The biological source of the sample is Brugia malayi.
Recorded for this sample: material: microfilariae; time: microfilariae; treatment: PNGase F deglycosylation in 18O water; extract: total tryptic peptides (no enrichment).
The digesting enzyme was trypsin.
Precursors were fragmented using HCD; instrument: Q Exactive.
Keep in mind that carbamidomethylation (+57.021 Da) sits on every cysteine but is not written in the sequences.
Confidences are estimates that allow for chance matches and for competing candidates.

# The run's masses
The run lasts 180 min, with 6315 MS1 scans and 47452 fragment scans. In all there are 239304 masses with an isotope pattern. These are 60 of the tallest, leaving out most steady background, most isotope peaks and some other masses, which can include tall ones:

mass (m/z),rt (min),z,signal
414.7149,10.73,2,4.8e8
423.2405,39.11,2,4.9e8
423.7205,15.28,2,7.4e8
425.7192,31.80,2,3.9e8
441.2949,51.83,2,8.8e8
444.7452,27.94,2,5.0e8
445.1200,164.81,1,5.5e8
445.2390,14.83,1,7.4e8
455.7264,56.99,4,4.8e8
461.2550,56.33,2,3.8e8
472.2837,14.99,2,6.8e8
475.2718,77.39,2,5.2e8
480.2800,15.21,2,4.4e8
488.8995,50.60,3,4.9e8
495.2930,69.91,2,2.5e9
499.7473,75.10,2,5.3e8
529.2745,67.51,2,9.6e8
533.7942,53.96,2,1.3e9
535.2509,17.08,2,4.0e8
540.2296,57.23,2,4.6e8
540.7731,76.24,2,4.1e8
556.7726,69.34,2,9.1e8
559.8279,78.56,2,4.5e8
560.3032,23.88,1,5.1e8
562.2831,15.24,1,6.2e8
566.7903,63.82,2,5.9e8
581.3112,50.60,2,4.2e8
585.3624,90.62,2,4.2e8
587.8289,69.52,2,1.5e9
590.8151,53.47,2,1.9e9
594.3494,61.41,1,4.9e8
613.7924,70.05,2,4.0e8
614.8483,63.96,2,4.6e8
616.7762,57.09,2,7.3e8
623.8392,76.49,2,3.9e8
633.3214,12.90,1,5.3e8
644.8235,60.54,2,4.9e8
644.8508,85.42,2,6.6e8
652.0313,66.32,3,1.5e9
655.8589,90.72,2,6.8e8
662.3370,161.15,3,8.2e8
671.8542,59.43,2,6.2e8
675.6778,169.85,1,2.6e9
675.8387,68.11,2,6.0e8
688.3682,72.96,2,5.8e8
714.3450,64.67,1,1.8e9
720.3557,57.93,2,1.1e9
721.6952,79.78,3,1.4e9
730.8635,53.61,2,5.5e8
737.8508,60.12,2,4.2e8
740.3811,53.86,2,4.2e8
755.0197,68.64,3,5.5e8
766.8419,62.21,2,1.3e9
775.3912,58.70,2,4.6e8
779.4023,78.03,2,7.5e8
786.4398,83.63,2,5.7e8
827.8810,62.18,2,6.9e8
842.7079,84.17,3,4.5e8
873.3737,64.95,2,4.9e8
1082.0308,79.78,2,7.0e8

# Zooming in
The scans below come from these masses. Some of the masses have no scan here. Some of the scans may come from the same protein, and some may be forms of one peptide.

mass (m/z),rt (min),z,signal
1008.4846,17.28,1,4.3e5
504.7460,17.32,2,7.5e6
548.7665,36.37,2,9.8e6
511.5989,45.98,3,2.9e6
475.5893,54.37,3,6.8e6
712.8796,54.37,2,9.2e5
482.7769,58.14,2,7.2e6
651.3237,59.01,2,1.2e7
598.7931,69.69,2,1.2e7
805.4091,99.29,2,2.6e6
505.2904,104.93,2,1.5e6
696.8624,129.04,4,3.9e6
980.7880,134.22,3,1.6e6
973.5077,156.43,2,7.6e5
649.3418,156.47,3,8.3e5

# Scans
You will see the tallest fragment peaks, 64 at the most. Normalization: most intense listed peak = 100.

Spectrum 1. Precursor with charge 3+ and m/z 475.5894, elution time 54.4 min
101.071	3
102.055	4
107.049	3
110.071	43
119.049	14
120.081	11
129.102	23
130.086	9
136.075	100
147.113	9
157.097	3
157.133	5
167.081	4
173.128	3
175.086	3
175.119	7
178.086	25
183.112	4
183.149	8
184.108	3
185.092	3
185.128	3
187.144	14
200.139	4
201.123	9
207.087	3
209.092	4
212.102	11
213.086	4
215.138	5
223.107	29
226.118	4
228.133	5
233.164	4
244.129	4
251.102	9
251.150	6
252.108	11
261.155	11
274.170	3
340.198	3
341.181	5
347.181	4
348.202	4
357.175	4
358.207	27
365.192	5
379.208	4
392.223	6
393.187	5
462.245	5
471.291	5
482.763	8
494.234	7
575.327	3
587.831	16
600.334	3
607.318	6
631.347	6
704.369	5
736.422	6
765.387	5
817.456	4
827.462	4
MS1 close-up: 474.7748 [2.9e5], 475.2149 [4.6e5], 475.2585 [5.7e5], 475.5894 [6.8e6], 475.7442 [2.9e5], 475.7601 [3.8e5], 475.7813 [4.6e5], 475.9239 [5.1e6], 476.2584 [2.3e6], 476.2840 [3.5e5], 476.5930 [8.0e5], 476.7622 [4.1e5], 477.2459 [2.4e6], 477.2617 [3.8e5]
Sequence: YSPLHNIEIPNK [almost certain, 99%]
From: Prolyl endopeptidase (Bm9037, A0A0J9XPQ6)
Annotated peaks:
- imm(E), 102.06
- imm(H), 110.07
- y1-H2O, 129.10
- y1-NH3, 130.09
- imm(Y), 136.08
- y1, 147.11
- internal-SP-CO, 157.10
- internal-SP-H2O, 167.08
- internal-PN-CO, 184.11
- internal-SP, 185.09
- internal-NI-CO, 200.14
- internal-PN, 212.10
- a2, 223.11
- internal-NI, 228.13
- y2-NH3, 244.13
- b2, 251.10
- internal-LH, 251.15
- internal-HN, 252.11
- y2, 261.16
- y3-H2O, 340.20
- y3-NH3, 341.18
- internal-PLH, 348.20
- internal-NIE, 357.18
- y3, 358.21
- internal-LHN, 365.19
- y10 3+, 392.22
- internal-PLHN, 462.25
- y4, 471.29
- y8 2+, 482.76
- internal-HNIE, 494.23
- internal-PLHNI, 575.33
- y10 2+, 587.83
- y5, 600.33
- y11 2+, 631.35
- internal-PLHNIE, 704.37
- y7, 827.46

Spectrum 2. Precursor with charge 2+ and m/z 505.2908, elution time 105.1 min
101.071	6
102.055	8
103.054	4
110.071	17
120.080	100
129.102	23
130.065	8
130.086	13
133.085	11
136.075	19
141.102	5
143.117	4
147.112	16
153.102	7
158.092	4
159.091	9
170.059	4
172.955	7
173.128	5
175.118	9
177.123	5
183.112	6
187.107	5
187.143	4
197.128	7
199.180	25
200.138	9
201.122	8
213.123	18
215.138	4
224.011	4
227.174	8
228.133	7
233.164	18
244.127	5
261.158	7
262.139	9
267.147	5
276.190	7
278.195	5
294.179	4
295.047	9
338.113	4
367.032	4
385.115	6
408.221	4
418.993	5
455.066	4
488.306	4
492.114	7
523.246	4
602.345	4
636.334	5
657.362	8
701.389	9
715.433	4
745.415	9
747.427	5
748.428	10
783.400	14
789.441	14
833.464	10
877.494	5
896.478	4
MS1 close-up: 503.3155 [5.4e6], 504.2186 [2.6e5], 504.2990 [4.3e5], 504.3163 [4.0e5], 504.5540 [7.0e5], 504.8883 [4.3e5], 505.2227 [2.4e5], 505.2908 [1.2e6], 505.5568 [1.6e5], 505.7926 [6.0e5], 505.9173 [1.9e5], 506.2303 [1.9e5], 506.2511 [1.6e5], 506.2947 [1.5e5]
Sequence: ILFLDNFK [almost certain, 99%]
From: Prolyl endopeptidase (Bm9037, A0A0J9XPQ6)
Annotated peaks:
- imm(F), 120.08
- y1-H2O, 129.10
- y1-NH3, 130.09
- y1, 147.11
- a2, 199.18
- b2, 227.17
- y2, 294.18
- y3, 408.22
- y4, 523.25
- b5, 602.35
- y5, 636.33
- y6, 783.40
- y7, 896.48

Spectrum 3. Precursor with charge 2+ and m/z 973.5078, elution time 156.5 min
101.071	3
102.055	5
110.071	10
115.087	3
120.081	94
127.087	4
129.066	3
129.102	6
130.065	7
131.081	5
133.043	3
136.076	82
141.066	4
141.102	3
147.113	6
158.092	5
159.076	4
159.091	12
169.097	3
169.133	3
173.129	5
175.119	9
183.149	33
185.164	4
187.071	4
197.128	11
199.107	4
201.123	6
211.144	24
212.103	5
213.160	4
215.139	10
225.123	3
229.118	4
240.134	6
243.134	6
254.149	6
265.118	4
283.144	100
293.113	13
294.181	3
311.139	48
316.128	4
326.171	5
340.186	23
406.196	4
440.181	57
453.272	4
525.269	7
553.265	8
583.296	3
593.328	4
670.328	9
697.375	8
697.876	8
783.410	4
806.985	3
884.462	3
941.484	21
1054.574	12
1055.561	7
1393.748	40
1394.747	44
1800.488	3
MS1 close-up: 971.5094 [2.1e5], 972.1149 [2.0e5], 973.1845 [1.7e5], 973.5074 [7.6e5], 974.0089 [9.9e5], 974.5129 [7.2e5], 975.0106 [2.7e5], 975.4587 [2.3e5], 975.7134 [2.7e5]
Sequence: FYEIPLEIGTISGFFGR [almost certain, 99%]
From: Prolyl endopeptidase (Bm9037, A0A0J9XPQ6)
Annotated peaks:
- imm(E), 102.06
- imm(F), 120.08
- internal-GT-CO, 131.08
- imm(Y), 136.08
- internal-GT-H2O, 141.07
- y1-NH3, 158.09
- internal-GT, 159.08
- internal-IS-CO, 173.13
- y1, 175.12
- internal-IP-CO, 183.15
- internal-TI-H2O, 197.13
- internal-IS, 201.12
- internal-IP, 211.14
- internal-TI, 215.14
- internal-EI-H2O, 225.12
- internal-EI, 243.13
- internal-YE-CO, 265.12
- a2, 283.14
- internal-YE, 293.11
- b2, 311.14
- internal-EIP, 340.19
- internal-YEI, 406.20
- b3, 440.18
- internal-EIPL, 453.27
- a4, 525.27
- b4, 553.27
- y5, 583.30
- y6, 670.33
- y13 2+, 697.38
- y13 2+ M+1, 697.88
- y7, 783.41
- y8, 884.46
- y9, 941.48
- y10, 1054.57
- y13, 1393.75
- y13 M+1, 1394.75

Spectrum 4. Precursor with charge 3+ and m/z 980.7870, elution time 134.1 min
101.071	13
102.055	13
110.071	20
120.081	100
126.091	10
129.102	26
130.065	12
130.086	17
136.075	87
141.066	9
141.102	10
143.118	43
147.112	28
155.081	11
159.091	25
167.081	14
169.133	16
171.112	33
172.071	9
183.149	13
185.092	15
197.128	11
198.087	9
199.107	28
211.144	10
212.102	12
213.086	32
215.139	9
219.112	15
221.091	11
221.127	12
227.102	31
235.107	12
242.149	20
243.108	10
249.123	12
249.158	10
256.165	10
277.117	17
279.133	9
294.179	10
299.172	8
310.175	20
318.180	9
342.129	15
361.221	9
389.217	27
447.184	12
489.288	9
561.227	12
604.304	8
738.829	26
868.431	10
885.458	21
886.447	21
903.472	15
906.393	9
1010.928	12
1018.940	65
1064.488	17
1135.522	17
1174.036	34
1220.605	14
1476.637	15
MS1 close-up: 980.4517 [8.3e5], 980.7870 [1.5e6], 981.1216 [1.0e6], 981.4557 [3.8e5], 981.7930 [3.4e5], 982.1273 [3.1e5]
Sequence: FTIGNAWIPEYGNPDEASDFEYIYK at M+1 [highly likely, 90%]
From: Prolyl endopeptidase (Bm9037, A0A0J9XPQ6)
Annotated peaks:
- imm(E), 102.06
- imm(F), 120.08
- y1-H2O, 129.10
- y1-NH3, 130.09
- imm(Y), 136.08
- internal-IG-CO, 143.12
- y1, 147.11
- imm(W), 159.09
- internal-IG, 171.11
- internal-GN, 172.07
- internal-IP-CO, 183.15
- internal-PD-CO, 185.09
- internal-TI-H2O, 197.13
- internal-PE-CO, 199.11
- internal-IP, 211.14
- internal-NP, 212.10
- internal-PD, 213.09
- internal-TI, 215.14
- internal-YG, 221.09
- a2, 221.13
- internal-PE, 227.10
- internal-GNA, 243.11
- b2, 249.12
- internal-FE, 277.12
- y2, 310.18
- internal-PDE, 342.13
- internal-PEYG, 447.18
- internal-PEYGN, 561.23
- b6, 604.30
- y12 2+, 738.83
- b8-H2O, 885.46
- b8-NH3, 886.45
- b8, 903.47
- y17 2+, 1018.94
- y8, 1064.49
- y9, 1135.52
- y12, 1476.64

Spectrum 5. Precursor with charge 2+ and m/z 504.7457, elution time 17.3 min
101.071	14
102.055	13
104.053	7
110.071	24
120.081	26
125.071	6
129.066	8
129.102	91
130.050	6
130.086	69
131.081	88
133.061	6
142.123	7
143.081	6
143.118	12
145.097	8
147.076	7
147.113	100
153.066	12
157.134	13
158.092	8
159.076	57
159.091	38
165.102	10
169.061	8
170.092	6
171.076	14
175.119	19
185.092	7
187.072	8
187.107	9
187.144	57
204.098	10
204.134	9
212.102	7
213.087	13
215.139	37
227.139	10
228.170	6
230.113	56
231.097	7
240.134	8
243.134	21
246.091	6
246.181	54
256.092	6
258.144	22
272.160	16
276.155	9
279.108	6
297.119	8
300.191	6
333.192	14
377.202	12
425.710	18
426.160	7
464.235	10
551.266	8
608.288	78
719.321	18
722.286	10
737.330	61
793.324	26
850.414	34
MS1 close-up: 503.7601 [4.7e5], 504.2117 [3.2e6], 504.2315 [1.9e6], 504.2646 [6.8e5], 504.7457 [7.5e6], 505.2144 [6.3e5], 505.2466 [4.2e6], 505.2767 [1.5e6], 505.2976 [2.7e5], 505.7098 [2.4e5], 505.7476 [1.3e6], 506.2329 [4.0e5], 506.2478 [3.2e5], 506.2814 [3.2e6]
Sequence: SALEGSSTEK [almost certain, 99%]
From: Prolyl endopeptidase (Bm9037, A0A0J9XPQ6)
Annotated peaks:
- imm(E), 102.06
- y1-H2O, 129.10
- y1-NH3, 130.09
- a2, 131.08
- y1, 147.11
- b2, 159.08
- internal-EG-H2O, 169.06
- internal-EG, 187.07
- internal-TE-H2O, 213.09
- internal-LE-CO, 215.14
- internal-TE, 231.10
- internal-LE, 243.13
- y2-H2O, 258.14
- b3, 272.16
- y2, 276.16
- y3, 377.20
- y8 2+, 425.71
- y4, 464.24
- y5, 551.27
- y6, 608.29
- y7-H2O, 719.32
- y7, 737.33
- y8, 850.41

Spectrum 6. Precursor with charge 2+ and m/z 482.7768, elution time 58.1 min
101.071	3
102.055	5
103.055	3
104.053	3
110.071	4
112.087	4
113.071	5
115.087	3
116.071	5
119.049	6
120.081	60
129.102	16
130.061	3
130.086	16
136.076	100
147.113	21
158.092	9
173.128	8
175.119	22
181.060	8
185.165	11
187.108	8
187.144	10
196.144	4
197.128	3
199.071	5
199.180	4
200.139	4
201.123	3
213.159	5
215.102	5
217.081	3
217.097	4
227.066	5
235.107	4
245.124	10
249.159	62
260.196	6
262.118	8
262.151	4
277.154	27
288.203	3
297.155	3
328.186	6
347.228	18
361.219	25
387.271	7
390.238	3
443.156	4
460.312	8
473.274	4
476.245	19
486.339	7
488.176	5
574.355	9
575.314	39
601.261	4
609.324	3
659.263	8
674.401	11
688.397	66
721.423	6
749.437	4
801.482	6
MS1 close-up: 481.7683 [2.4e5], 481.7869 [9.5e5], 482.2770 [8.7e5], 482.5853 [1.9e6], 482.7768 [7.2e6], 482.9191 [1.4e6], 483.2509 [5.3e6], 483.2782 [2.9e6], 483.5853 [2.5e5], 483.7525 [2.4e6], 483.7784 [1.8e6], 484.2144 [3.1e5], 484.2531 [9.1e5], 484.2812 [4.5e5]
Sequence: YLIVDVSR [almost certain, 99%]
From: Prolyl endopeptidase (Bm9037, A0A0J9XPQ6)
Annotated peaks:
- imm(R-NH3), 112.09
- imm(Y), 136.08
- y1-NH3, 158.09
- y1, 175.12
- internal-IV-CO, 185.17
- internal-VS, 187.11
- internal-IV, 213.16
- internal-VD, 215.10
- y2-NH3, 245.12
- a2, 249.16
- y2, 262.15
- b2, 277.15
- internal-IVD, 328.19
- y3, 361.22
- b3, 390.24
- y4, 476.25
- y5, 575.31
- y6, 688.40
- y7, 801.48
Probably mixed in: EDFNISIK, 2+, precursor 483.25. Ions: y1 147.11, y2 260.20, y3 347.23, y4 460.31, y5 574.36, y6 721.42

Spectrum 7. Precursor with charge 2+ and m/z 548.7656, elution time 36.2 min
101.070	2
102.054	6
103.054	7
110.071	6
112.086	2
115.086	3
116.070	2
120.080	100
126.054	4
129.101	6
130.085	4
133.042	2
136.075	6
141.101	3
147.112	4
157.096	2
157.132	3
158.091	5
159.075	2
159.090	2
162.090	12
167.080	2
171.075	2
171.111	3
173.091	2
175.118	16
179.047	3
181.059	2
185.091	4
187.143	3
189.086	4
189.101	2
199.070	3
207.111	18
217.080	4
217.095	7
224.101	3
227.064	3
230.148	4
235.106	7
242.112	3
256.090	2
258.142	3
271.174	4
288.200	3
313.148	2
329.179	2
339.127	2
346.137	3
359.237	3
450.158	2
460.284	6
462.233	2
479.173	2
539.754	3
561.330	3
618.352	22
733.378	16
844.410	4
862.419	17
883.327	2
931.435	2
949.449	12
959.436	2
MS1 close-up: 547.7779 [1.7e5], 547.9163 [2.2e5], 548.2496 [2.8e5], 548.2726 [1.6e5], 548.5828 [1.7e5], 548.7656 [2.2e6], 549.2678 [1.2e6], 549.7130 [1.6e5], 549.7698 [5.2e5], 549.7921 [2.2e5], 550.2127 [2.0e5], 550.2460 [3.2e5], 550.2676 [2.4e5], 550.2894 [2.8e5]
Sequence: FSEDGTTAIR [almost certain, 99%]
From: Prolyl endopeptidase (Bm9037, A0A0J9XPQ6)
Annotated peaks:
- imm(E), 102.05
- imm(R-NH3), 112.09
- imm(F), 120.08
- y1-NH3, 158.09
- internal-GT, 159.08
- internal-TA, 173.09
- y1, 175.12
- internal-SE-CO, 189.09
- internal-SE-H2O, 199.07
- a2, 207.11
- internal-SE, 217.08
- b2-H2O, 217.10
- b2, 235.11
- y2-NH3, 271.17
- y2, 288.20
- b3-H2O, 346.14
- y3, 359.24
- y4, 460.28
- b4, 479.17
- prec-H2O 2+, 539.75
- y5, 561.33
- y6, 618.35
- y7, 733.38
- y8-H2O, 844.41
- y8, 862.42
- y9-H2O, 931.44
- y9, 949.45

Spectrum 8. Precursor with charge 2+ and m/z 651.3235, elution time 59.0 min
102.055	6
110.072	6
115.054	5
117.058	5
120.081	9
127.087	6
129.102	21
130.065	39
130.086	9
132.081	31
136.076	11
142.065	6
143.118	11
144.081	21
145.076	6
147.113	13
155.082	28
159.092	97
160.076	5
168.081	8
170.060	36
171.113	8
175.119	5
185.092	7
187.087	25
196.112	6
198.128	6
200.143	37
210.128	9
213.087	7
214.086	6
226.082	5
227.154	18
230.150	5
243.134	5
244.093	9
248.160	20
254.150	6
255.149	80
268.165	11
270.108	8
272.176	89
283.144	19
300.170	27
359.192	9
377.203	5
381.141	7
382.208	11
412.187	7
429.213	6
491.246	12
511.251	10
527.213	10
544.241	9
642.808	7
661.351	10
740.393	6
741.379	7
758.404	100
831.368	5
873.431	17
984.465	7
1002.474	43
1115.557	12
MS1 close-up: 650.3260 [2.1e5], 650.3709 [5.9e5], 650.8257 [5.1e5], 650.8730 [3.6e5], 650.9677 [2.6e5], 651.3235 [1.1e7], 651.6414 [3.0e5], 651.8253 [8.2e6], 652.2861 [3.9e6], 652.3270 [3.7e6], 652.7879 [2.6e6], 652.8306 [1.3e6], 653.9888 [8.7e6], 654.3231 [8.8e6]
Sequence: WLEDPGLNETK [almost certain, 99%]
From: Prolyl endopeptidase (Bm9037, A0A0J9XPQ6)
Annotated peaks:
- imm(E), 102.06
- internal-PG-CO, 127.09
- y1-H2O, 129.10
- y1-NH3, 130.09
- internal-GL-CO, 143.12
- y1, 147.11
- internal-PG, 155.08
- imm(W), 159.09
- internal-GL, 171.11
- internal-DP-CO, 185.09
- internal-DP, 213.09
- internal-NE-H2O, 226.08
- y2-H2O, 230.15
- internal-LE, 243.13
- internal-NE, 244.09
- y2, 248.16
- internal-PGL, 268.17
- internal-DPG, 270.11
- a2, 272.18
- b2, 300.17
- y3-H2O, 359.19
- y3, 377.20
- internal-PGLN, 382.21
- b3, 429.21
- y4, 491.25
- internal-PGLNE, 511.25
- b4, 544.24
- prec-NH3 2+, 642.81
- y6, 661.35
- y7-H2O, 740.39
- y7-NH3, 741.38
- y7, 758.40
- y8, 873.43
- y9-H2O, 984.47
- y9, 1002.47
- y10, 1115.56

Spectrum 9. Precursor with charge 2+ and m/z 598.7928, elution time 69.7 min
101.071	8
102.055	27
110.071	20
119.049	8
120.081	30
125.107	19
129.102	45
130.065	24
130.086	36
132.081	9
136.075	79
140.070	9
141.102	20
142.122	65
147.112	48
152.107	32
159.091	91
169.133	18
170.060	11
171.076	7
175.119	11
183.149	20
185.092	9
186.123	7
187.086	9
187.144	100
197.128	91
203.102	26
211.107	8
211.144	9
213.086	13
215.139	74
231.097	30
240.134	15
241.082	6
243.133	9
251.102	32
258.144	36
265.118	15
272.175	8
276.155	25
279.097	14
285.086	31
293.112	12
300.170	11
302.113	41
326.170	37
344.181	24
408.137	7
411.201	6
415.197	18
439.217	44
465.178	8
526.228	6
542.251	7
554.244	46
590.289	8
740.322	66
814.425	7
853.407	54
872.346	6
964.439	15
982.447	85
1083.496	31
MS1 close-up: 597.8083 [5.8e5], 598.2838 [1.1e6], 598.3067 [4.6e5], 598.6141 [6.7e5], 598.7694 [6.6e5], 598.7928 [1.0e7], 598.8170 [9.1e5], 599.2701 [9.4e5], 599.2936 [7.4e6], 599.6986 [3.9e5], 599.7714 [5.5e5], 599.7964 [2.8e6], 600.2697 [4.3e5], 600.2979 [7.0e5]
Sequence: LTELWDYEK [almost certain, 99%]
From: Prolyl endopeptidase (Bm9037, A0A0J9XPQ6)
Annotated peaks:
- imm(E), 102.06
- y1-H2O, 129.10
- y1-NH3, 130.09
- imm(Y), 136.08
- y1, 147.11
- imm(W), 159.09
- a2, 187.14
- b2-H2O, 197.13
- internal-TE-CO, 203.10
- internal-TE-H2O, 213.09
- b2, 215.14
- internal-TE, 231.10
- internal-EL, 243.13
- internal-DY-CO, 251.10
- y2-H2O, 258.14
- internal-YE-CO, 265.12
- internal-LW-CO, 272.18
- y2, 276.16
- internal-DY, 279.10
- internal-YE, 293.11
- internal-LW, 300.17
- internal-WD, 302.11
- b3-H2O, 326.17
- b3, 344.18
- internal-DYE, 408.14
- internal-LWD, 415.20
- y3, 439.22
- internal-WDY, 465.18
- y8 2+, 542.25
- y4, 554.24
- y5, 740.32
- y6, 853.41
- y7-H2O, 964.44
- y7, 982.45
- y8, 1083.50

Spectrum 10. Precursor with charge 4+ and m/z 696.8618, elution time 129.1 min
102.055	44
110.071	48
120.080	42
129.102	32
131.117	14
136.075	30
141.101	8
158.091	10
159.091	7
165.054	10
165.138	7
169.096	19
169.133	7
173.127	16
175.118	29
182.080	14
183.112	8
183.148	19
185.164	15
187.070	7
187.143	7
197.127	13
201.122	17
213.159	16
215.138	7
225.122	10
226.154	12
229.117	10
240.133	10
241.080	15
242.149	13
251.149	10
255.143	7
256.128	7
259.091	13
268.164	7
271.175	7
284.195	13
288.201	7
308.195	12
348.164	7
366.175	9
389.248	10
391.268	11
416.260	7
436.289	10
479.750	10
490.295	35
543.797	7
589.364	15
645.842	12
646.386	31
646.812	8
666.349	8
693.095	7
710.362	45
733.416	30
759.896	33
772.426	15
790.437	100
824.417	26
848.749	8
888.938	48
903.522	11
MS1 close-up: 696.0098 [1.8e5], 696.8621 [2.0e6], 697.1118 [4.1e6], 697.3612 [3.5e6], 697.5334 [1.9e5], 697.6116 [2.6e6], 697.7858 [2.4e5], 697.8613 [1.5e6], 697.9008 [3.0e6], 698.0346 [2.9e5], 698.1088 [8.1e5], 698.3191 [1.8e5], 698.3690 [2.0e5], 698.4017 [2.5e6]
Sequence: no reliable match

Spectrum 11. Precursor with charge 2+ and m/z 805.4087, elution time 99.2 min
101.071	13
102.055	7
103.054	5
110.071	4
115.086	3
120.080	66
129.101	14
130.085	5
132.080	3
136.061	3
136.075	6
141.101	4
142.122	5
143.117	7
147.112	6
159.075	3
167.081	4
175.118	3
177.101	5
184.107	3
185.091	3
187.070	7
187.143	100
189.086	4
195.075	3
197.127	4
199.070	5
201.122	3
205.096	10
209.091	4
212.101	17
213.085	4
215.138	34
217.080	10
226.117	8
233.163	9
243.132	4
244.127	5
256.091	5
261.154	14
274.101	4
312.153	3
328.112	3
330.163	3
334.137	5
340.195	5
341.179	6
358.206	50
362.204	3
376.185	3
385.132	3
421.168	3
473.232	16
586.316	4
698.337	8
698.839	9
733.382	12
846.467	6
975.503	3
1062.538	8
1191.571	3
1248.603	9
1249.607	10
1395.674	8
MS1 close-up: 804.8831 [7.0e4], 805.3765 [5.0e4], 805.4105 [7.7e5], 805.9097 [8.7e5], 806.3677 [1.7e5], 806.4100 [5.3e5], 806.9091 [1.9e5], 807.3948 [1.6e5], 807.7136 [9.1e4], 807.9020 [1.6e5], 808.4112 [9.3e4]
Sequence: TLFGESEIFLDPNK [almost certain, 99%]
From: Prolyl endopeptidase (Bm9037, A0A0J9XPQ6)
Annotated peaks:
- imm(E), 102.06
- imm(F), 120.08
- y1-H2O, 129.10
- y1-NH3, 130.09
- y1, 147.11
- internal-GE-CO, 159.08
- internal-FG-CO, 177.10
- internal-PN-CO, 184.11
- internal-DP-CO, 185.09
- internal-GE, 187.07
- a2, 187.14
- internal-ES-CO, 189.09
- b2-H2O, 197.13
- internal-ES-H2O, 199.07
- internal-FG, 205.10
- internal-PN, 212.10
- internal-DP, 213.09
- b2, 215.14
- internal-ES, 217.08
- internal-EI, 243.13
- y2-NH3, 244.13
- internal-GES-H2O, 256.09
- y2, 261.15
- internal-GES, 274.10
- internal-SEI-H2O, 312.15
- internal-SEI, 330.16
- internal-FGE, 334.14
- y3-H2O, 340.20
- y3-NH3, 341.18
- y3, 358.21
- b3, 362.20
- internal-FLD, 376.19
- internal-FGES, 421.17
- y4, 473.23
- y5, 586.32
- y12 2+, 698.34
- y12 2+ M+1, 698.84
- y6, 733.38
- y7, 846.47
- y8, 975.50
- y9, 1062.54
- y10, 1191.57
- y11, 1248.60
- y11 M+1, 1249.61
- y12, 1395.67

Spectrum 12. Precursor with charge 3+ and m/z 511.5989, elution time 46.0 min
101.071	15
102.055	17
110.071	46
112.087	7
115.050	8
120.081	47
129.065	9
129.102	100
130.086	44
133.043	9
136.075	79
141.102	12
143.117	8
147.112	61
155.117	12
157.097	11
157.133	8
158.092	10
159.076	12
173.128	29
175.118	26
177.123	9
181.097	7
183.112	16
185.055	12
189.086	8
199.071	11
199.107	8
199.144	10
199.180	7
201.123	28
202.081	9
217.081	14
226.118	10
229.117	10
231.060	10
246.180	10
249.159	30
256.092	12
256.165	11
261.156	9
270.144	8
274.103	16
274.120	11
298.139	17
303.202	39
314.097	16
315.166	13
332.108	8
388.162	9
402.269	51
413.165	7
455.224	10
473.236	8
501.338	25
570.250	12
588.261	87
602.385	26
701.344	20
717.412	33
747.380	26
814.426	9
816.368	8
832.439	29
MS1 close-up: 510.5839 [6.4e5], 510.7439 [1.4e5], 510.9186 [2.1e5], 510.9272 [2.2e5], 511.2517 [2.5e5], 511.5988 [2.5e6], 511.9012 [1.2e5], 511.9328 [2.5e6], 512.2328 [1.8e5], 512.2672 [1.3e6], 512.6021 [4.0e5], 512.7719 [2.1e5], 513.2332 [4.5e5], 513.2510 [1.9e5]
Sequence: KADGTDLDDTVVGVK [almost certain, 99%]
From: Prolyl endopeptidase (Bm9037, A0A0J9XPQ6)
Annotated peaks:
- y1-H2O, 129.10
- y1-NH3, 130.09
- y1, 147.11
- b2-NH3, 183.11
- y2, 246.18
- internal-DGT-H2O, 256.09
- internal-VVG, 256.17
- internal-DGT, 274.10
- b3-NH3, 298.14
- y3, 303.20
- internal-DDT-H2O, 314.10
- b3, 315.17
- internal-DDT, 332.11
- y4, 402.27
- b5-H2O, 455.22
- b5, 473.24
- y5, 501.34
- b6-H2O, 570.25
- b6, 588.26
- y6, 602.39
- b7, 701.34
- y7, 717.41
- y8-H2O, 814.43
- b8, 816.37
- y8, 832.44

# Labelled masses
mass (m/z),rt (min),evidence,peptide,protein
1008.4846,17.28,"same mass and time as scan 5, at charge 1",SALEGSSTEK,Prolyl endopeptidase (A0A0J9XPQ6)
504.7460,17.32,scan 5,SALEGSSTEK,Prolyl endopeptidase (A0A0J9XPQ6)
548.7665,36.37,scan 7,FSEDGTTAIR,Prolyl endopeptidase (A0A0J9XPQ6)
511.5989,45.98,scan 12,KADGTDLDDTVVGVK,Prolyl endopeptidase (A0A0J9XPQ6)
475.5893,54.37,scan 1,YSPLHNIEIPNK,Prolyl endopeptidase (A0A0J9XPQ6)
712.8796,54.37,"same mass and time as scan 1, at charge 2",YSPLHNIEIPNK,Prolyl endopeptidase (A0A0J9XPQ6)
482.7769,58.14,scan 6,YLIVDVSR,Prolyl endopeptidase (A0A0J9XPQ6)
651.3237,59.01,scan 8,WLEDPGLNETK,Prolyl endopeptidase (A0A0J9XPQ6)
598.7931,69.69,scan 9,LTELWDYEK,Prolyl endopeptidase (A0A0J9XPQ6)
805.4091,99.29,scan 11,TLFGESEIFLDPNK,Prolyl endopeptidase (A0A0J9XPQ6)
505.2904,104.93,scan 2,ILFLDNFK,Prolyl endopeptidase (A0A0J9XPQ6)
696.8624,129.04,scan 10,not assigned,-
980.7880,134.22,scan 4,FTIGNAWIPEYGNPDEASDFEYIYK at M+1,Prolyl endopeptidase (A0A0J9XPQ6)
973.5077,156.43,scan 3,FYEIPLEIGTISGFFGR,Prolyl endopeptidase (A0A0J9XPQ6)
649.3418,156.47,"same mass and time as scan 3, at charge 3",FYEIPLEIGTISGFFGR,Prolyl endopeptidase (A0A0J9XPQ6)

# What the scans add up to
- Scans 1, 2, 3, 4, 5, 6, 7, 8, 9, 11 and 12: 11 peptides of Prolyl endopeptidase (Bm9037, A0A0J9XPQ6). These scans cover residues 100-110, 137-145, 175-198, 227-241, 264-273, 315-322, 443-459, 564-571 and 664-700 of its 786 residues.